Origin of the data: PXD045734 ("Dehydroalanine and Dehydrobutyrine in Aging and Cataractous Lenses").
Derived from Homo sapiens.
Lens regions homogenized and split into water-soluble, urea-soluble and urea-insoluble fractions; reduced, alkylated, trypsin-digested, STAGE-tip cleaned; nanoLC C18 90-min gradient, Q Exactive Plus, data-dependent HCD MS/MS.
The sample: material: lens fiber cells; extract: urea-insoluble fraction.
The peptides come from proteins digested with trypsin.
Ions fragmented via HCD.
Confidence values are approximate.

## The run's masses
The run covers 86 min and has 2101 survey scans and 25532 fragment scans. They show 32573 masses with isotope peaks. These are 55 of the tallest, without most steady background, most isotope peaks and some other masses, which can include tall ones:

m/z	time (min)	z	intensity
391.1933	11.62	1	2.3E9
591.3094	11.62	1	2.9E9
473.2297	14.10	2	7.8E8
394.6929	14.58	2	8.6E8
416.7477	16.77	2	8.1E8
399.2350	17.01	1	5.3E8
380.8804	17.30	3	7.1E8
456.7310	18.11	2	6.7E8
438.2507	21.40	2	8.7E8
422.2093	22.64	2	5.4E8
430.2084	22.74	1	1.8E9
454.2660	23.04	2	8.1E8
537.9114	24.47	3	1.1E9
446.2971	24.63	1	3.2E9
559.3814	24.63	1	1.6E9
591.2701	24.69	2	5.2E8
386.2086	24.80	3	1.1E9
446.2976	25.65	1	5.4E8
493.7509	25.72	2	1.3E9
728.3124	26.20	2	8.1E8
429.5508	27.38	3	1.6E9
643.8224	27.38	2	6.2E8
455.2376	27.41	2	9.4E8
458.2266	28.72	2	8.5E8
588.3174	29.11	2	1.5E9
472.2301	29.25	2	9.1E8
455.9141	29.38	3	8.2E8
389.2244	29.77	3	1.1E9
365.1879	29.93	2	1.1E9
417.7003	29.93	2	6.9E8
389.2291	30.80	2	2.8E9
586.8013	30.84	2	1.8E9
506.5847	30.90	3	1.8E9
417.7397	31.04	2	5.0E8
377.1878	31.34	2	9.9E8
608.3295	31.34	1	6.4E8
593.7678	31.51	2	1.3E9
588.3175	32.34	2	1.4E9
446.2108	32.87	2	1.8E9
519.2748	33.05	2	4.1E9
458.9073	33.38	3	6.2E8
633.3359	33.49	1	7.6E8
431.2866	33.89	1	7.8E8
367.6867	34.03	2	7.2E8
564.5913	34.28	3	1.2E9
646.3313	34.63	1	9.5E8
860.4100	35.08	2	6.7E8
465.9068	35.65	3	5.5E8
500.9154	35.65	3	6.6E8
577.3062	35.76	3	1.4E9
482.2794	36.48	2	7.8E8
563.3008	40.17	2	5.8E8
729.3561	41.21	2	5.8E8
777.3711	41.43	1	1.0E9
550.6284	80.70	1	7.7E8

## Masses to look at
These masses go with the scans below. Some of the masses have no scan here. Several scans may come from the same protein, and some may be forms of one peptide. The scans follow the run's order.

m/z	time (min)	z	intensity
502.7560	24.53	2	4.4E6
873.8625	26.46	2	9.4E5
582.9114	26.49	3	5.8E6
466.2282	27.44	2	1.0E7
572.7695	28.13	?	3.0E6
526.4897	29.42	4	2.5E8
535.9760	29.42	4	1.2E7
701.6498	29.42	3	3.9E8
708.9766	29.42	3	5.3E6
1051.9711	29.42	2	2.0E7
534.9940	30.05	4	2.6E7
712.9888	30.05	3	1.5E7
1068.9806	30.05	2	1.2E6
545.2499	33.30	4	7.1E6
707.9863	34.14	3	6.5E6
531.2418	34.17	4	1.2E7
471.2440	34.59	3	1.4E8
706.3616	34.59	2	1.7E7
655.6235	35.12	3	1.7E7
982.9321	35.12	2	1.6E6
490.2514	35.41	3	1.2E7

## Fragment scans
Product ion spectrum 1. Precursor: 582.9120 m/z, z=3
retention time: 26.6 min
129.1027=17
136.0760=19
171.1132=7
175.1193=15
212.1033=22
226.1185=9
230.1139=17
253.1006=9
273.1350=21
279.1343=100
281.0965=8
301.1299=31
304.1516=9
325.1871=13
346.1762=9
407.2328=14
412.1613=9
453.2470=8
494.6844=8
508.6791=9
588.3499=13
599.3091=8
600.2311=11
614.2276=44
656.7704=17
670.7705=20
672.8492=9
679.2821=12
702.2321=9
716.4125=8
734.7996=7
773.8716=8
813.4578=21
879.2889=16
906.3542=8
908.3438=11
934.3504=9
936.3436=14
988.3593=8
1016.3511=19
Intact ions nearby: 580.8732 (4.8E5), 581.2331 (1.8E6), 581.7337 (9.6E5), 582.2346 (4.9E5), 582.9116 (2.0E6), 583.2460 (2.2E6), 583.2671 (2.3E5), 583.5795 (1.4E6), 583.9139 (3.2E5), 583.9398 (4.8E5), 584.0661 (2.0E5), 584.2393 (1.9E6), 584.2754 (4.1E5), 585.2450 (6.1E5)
Leading candidate: HYEC(+57.02)SSDHPNLQPY 0.90
Peak annotations:
136.0760,Y immonium
212.1033,internal PN
226.1185,internal QP
273.1350,a2
279.1343,y2
301.1299,b2
325.1871,internal PNL
412.1613,b3-H2O
453.2470,internal PNLQ
508.6791,b8^2+
614.2276,b10^2+
670.7705,b11^2+
734.7996,b12^2+
879.2889,b7
988.3593,a8
1016.3511,b8

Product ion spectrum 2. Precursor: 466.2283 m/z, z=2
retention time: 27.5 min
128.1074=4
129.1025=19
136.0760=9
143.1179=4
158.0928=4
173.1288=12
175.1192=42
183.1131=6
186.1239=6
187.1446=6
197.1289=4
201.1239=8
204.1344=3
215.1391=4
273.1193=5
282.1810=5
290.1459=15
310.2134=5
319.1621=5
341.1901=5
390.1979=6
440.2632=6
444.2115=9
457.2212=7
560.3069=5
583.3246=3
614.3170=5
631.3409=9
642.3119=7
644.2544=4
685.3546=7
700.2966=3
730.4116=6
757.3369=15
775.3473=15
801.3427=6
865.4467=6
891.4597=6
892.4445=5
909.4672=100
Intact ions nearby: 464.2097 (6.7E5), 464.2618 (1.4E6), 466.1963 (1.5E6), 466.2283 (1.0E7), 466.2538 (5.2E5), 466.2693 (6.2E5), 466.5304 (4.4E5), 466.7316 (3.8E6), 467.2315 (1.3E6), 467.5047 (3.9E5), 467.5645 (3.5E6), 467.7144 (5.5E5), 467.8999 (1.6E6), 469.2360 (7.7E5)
Leading candidate: ITLYEDR with a sodium ion in place of a proton (+21.982 Da); the site is not settled 0.90
Peak annotations:
136.0760,Y immonium
158.0928,y1-NH3
175.1192,y1
187.1446,a2
197.1289,b2-H2O
215.1391,b2
273.1193,y2-NH3
290.1459,y2
310.2134,b3-H2O
457.2212,p-H2O^2+
614.3170,a5
642.3119,b5
700.2966,y5-NH3
757.3369,b6
801.3427,y6-NH3

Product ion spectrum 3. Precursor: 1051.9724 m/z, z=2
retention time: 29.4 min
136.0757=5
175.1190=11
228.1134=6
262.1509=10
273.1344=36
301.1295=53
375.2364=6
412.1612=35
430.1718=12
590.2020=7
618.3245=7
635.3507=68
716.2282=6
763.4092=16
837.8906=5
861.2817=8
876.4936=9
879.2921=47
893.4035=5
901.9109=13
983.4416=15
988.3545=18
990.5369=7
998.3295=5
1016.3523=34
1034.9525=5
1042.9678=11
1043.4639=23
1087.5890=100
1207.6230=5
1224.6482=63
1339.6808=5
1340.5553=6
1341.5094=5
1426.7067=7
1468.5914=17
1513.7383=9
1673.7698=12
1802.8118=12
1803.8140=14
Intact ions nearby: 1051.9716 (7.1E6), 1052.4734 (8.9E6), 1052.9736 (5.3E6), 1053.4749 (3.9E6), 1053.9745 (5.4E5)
Compared with scan 1, the neutral mass is about 356.22 Da heavier. Recurring here: scan 1's b2, b7 and b8. Shifted by that mass: that scan's y2 to 635.3507 (y5 here).
Leading candidate: HYEC(+57.02)SSDHPNLQPYLSR 0.99
Peak annotations:
136.0757,Y immonium
175.1190,y1
262.1509,y2
273.1344,a2
301.1295,b2
375.2364,y3
412.1612,b3-H2O
430.1718,b3
590.2020,b4
618.3245,y5-NH3
635.3507,y5
763.4092,y6
861.2817,b7-H2O
876.4936,y7
879.2921,b7
893.4035,y15-NH3^2+
901.9109,y15^2+
983.4416,y16^2+
988.3545,a8
990.5369,y8
1016.3523,b8
1042.9678,p-H2O^2+
1043.4639,p-NH3^2+
1087.5890,y9
1207.6230,y10-NH3
1224.6482,y10
1339.6808,y11
1426.7067,y12
1468.5914,b12
1513.7383,y13
1673.7698,y14
1802.8118,y15
1803.8140,y15 M+1

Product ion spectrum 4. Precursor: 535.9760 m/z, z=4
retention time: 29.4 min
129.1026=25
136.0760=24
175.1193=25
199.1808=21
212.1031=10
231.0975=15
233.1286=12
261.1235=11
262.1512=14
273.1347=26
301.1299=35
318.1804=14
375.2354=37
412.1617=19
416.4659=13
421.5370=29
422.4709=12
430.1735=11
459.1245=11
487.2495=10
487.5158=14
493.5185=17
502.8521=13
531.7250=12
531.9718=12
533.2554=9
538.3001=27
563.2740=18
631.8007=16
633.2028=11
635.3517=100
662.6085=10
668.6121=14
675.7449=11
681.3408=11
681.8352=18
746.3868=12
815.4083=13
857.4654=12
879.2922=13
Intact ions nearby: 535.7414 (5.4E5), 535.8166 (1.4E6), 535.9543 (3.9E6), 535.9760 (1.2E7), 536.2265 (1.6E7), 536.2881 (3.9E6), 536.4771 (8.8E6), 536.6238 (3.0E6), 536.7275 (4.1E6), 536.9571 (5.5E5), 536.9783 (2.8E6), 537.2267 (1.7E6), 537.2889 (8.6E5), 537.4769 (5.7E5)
Leading candidate: no reliable match

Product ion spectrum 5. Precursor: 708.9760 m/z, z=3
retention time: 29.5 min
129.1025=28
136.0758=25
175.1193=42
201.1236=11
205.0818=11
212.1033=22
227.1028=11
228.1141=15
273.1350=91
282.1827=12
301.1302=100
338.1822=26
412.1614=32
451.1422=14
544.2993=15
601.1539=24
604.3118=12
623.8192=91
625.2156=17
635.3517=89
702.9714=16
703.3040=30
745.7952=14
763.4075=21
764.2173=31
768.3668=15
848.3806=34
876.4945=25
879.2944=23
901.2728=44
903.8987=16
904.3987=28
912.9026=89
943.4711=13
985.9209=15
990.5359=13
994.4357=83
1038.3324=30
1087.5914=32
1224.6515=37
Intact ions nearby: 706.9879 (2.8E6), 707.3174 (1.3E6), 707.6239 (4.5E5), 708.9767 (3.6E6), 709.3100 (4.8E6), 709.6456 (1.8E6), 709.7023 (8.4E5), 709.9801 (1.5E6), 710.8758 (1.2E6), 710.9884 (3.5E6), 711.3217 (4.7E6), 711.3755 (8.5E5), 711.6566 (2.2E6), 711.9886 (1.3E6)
Compared with scan 3, this peptide measures about 21.98 Da heavier. Recurring here: that scan's b2, y1, y5, y6, y7, y8, y9 and y10. Moved by the same mass, divided by the ion's charge: scan 3's b7 to 901.2728, b8 to 1038.3324, y15^2+ to 912.9026, y16^2+ to 994.4357.
Leading candidate: HYEC(+57.02)SSDHPNLQPYLSR plus a sodium ion in place of a proton (+21.982 Da), site not determined 0.90
Peak annotations:
136.0758,Y immonium
175.1193,y1
201.1236,internal LS
212.1033,internal PN
273.1350,a2
301.1302,b2
412.1614,b3-H2O
451.1422,b7^2+
544.2993,y9^2+
604.3118,y10-NH3^2+
625.2156,b10^2+
635.3517,y5
702.9714,p-H2O^3+
703.3040,p-NH3^3+
745.7952,b12^2+
763.4075,y6
768.3668,y13^2+
848.3806,y14^2+
876.4945,y7
901.2728,b7
903.8987,y15-H2O^2+
904.3987,y15-H2O^2+ M+1
912.9026,y15^2+
985.9209,y16-NH3^2+
990.5359,y8
994.4357,y16^2+
1038.3324,b8
1087.5914,y9
1224.6515,y10

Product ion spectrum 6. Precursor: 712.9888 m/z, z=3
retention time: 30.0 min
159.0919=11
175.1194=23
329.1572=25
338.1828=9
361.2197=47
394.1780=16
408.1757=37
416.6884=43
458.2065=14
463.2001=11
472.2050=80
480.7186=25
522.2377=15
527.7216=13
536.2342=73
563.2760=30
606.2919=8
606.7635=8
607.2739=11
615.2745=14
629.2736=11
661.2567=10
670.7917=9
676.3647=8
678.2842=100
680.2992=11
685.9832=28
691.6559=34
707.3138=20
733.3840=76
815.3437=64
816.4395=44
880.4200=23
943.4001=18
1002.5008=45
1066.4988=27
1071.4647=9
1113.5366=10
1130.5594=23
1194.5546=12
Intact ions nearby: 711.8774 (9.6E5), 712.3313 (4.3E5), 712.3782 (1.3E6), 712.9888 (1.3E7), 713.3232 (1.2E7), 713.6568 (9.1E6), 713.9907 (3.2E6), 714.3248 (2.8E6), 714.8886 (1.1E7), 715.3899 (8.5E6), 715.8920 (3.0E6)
Leading candidate: RGDYADHQQWM(+15.99)GLSDSVR 0.99
Peak annotations:
159.0919,W immonium
175.1194,y1
329.1572,b3
361.2197,y3
408.1757,b7^2+
463.2001,b8-H2O^2+
472.2050,b8^2+
527.7216,b9-NH3^2+
536.2342,b9^2+
563.2760,y5
629.2736,b10^2+
661.2567,b6-NH3
676.3647,y6
678.2842,b6
691.6559,p-CH4SO^3+
707.3138,p-NH3^3+
733.3840,y7
815.3437,b7
880.4200,y8
943.4001,b8
1002.5008,y9-CH4SO
1066.4988,y9
1071.4647,b9
1130.5594,y10-CH4SO
1194.5546,y10

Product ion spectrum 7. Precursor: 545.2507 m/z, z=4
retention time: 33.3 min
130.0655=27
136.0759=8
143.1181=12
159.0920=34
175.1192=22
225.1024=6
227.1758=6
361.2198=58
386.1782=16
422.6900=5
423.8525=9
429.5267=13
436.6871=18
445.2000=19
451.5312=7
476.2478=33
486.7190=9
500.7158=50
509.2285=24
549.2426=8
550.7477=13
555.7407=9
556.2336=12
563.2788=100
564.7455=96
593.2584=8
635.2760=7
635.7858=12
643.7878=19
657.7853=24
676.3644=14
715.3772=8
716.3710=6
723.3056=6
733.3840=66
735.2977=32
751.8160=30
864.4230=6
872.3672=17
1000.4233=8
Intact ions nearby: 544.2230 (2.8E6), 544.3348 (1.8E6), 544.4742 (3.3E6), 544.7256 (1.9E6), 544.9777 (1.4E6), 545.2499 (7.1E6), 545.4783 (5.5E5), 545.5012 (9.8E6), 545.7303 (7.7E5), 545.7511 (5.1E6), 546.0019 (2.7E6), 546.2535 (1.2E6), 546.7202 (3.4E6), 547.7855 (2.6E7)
Compared with scan 6, this peptide measures about 41.03 Da heavier. Shared peaks include scan 6's y1, y3, y5, y6 and y7.
Leading candidate: (+57.02)-RGDYADHQQWMGLSDSVR 0.65; alternatively RGD(+57.02)YADHQQWMGLSDSVR 0.05
The site of the modification is ambiguous.
Peak annotations (first sequence):
136.0759,Y immonium
159.0920,W immonium
175.1192,y1
361.2198,y3
386.1782,b3
436.6871,b7^2+
476.2478,y4
500.7158,b8^2+
549.2426,b4
555.7407,b9-H2O^2+
556.2336,b9-NH3^2+
563.2788,y5
564.7455,b9^2+
657.7853,b10^2+
676.3644,y6
715.3772,y7-H2O
723.3056,b11^2+
733.3840,y7
751.8160,b12^2+
864.4230,y8
872.3672,b7
1000.4233,b8

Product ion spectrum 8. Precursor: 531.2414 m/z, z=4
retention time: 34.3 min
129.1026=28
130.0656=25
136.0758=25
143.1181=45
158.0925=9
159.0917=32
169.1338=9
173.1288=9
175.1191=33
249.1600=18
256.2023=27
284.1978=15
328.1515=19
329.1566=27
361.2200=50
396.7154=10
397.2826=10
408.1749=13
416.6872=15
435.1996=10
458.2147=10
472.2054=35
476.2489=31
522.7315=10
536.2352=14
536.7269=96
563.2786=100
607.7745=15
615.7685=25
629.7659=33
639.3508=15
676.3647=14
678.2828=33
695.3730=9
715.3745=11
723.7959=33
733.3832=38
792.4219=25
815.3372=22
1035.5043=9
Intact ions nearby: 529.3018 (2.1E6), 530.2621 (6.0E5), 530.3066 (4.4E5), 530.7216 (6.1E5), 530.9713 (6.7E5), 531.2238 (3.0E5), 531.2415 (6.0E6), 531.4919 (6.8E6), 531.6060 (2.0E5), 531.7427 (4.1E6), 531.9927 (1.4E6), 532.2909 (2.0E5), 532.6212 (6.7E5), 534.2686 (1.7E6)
Compared with scan 6, the neutral mass is about 15.01 Da lighter. Shared peaks include scan 6's b7, b7^2+, b8^2+, y1, y3, y5, y6 and y7.
Leading candidate: RGDYADHQQ(+0.98)WMGLSDSVR 0.90; alternatively RGDYADHQ(+0.98)QWMGLSDSVR 0.10
The site of the modification is ambiguous.
Peak annotations (first sequence):
136.0758,Y immonium
158.0925,y1-NH3
159.0917,W immonium
175.1191,y1
329.1566,b3
361.2200,y3
408.1749,b7^2+
472.2054,b8^2+
476.2489,y4
536.7269,b9^2+
563.2786,y5
629.7659,b10^2+
676.3647,y6
678.2828,b6
715.3745,y7-H2O
723.7959,b12^2+
733.3832,y7
815.3372,b7

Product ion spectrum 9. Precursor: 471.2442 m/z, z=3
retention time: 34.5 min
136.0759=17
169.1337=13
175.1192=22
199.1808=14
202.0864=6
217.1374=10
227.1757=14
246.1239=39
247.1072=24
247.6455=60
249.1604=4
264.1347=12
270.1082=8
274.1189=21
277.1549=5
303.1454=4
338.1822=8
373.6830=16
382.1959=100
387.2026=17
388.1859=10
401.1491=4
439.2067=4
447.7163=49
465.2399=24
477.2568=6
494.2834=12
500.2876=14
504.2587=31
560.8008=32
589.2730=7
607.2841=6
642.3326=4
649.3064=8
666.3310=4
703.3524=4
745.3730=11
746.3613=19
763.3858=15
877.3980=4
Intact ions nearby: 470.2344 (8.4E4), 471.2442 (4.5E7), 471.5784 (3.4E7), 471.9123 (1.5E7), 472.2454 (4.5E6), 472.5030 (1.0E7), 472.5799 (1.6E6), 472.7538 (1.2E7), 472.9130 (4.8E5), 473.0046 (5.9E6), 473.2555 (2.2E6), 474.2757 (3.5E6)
Leading candidate: QYLLMPGDYRR 0.99
Peak annotations:
136.0759,Y immonium
175.1192,y1
199.1808,internal LL-CO
227.1757,internal LL
247.6455,y3^2+
249.1604,internal YL-CO
264.1347,a2
270.1082,internal PGD
274.1189,b2-H2O
277.1549,internal YL
373.6830,y6-NH3^2+
382.1959,y6^2+
387.2026,b3-H2O
388.1859,b3-NH3
401.1491,internal MPGD
439.2067,y7-NH3^2+
447.7163,y7^2+
465.2399,p-H2O^3+
477.2568,y3-NH3
494.2834,y3
500.2876,b4-H2O
504.2587,y8^2+
560.8008,y9^2+
589.2730,internal PGDYR
642.3326,y10^2+
649.3064,y5-NH3
666.3310,y5
745.3730,y6-H2O
746.3613,y6-NH3
763.3858,y6
877.3980,y7-NH3

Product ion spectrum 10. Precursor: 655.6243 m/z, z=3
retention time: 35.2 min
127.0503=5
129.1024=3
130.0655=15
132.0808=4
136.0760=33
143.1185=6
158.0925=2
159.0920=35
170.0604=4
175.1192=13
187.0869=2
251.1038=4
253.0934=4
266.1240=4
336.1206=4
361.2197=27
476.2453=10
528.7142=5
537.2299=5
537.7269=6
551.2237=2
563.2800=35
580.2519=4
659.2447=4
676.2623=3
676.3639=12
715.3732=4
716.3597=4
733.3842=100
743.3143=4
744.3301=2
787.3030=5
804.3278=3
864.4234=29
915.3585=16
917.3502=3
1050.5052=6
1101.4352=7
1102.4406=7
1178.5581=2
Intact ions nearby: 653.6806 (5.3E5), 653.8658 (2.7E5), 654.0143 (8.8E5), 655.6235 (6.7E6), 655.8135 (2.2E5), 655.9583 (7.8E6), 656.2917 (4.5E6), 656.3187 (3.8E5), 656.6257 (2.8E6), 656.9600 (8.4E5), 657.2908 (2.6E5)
Against scan 8, this peptide measures about 157.09 Da lighter. Shared peaks include scan 8's y1, y3, y4, y5, y6 and y7. Shifted by that mass, divided by the ion's charge: scan 8's b10^2+ to 551.2237 (b9^2+ here).
Leading candidate: GDYADHQQWMGLSDSVR 0.99
Peak annotations:
136.0760,Y immonium
158.0925,y1-NH3
159.0920,W immonium
175.1192,y1
253.0934,internal DH
266.1240,internal HQ
336.1206,b3
361.2197,y3
476.2453,y4
551.2237,b9^2+
563.2800,y5
659.2447,b6
676.3639,y6
715.3732,y7-H2O
716.3597,y7-NH3
733.3842,y7
787.3030,b7
864.4234,y8
915.3585,b8
1050.5052,y9
1101.4352,b9
1102.4406,b9 M+1
1178.5581,y10

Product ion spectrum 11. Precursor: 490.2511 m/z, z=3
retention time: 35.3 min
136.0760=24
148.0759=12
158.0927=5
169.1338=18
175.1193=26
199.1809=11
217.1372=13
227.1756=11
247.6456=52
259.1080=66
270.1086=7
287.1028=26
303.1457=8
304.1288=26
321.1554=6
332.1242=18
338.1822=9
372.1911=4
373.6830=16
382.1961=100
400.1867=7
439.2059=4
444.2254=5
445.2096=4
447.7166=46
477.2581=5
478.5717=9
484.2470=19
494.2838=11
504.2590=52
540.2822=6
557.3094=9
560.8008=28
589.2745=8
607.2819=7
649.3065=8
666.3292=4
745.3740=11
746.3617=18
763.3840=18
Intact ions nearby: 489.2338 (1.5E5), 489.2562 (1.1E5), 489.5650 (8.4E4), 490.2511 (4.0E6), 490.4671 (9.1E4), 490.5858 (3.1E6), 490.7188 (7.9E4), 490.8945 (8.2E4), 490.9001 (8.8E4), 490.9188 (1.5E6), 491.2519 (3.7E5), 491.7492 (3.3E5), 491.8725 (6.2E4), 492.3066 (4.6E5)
Leading candidate: (+57.02)-QYLLMPGDYRR 0.35
Peak annotations:
136.0760,Y immonium
158.0927,a1
175.1193,y1
199.1809,internal LL-CO
227.1756,internal LL
247.6456,y3^2+
270.1086,internal PGD
321.1554,a2
332.1242,b2-NH3
373.6830,y6-NH3^2+
382.1961,y6^2+
439.2059,y7-NH3^2+
444.2254,b3-H2O
445.2096,b3-NH3
447.7166,y7^2+
477.2581,y3-NH3
484.2470,p-H2O^3+
494.2838,y3
504.2590,y8^2+
557.3094,b4-H2O
560.8008,y9^2+
589.2745,internal PGDYR
649.3065,y5-NH3
666.3292,y5
745.3740,y6-H2O
746.3617,y6-NH3
763.3840,y6

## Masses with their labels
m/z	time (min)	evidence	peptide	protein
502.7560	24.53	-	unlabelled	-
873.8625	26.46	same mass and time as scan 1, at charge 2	HYEC(+57.02)SSDHPNLQPY	CRYGD
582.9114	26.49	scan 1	HYEC(+57.02)SSDHPNLQPY	CRYGD
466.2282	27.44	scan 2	ITLYEDR + a sodium ion in place of a proton (+21.982 Da) (site open)	CRYGD (or a close relative)
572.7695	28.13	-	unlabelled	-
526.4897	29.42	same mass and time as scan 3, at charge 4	HYEC(+57.02)SSDHPNLQPYLSR	CRYGD
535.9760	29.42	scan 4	unlabelled	-
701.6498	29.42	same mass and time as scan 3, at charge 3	HYEC(+57.02)SSDHPNLQPYLSR	CRYGD
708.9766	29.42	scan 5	HYEC(+57.02)SSDHPNLQPYLSR with a sodium ion in place of a proton (+21.982 Da); the site is not settled	CRYGD
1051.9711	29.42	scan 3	HYEC(+57.02)SSDHPNLQPYLSR	CRYGD
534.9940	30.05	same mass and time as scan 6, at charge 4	RGDYADHQQWM(+15.99)GLSDSVR	CRYGD
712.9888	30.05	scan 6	RGDYADHQQWM(+15.99)GLSDSVR	CRYGD
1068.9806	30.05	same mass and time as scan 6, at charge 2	RGDYADHQQWM(+15.99)GLSDSVR	CRYGD
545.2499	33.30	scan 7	(+57.02)-RGDYADHQQWMGLSDSVR (uncertain)	CRYGD, if the peptide is right
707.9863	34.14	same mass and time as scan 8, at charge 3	RGDYADHQQ(+0.98)WMGLSDSVR (site uncertain)	CRYGD
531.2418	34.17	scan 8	RGDYADHQQ(+0.98)WMGLSDSVR (site uncertain)	CRYGD
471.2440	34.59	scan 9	QYLLMPGDYRR	CRYGD
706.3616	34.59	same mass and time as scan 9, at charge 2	QYLLMPGDYRR	CRYGD
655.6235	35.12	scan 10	GDYADHQQWMGLSDSVR	CRYGD
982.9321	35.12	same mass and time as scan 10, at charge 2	GDYADHQQWMGLSDSVR	CRYGD
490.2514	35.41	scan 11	(+57.02)-QYLLMPGDYRR (only a guess)	CRYGD, if the peptide is right

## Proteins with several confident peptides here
- Scans 1, 2, 3, 5, 6, 8, 9 and 10: 6 peptides of Gamma-crystallin D (CRYGD, P07320). These scans cover residues 4-10, 16-32, 60-77 and 143-153 of its 174 residues. 1 of the peptides could also come from a close relative. Scans 7 and 11 may belong here too.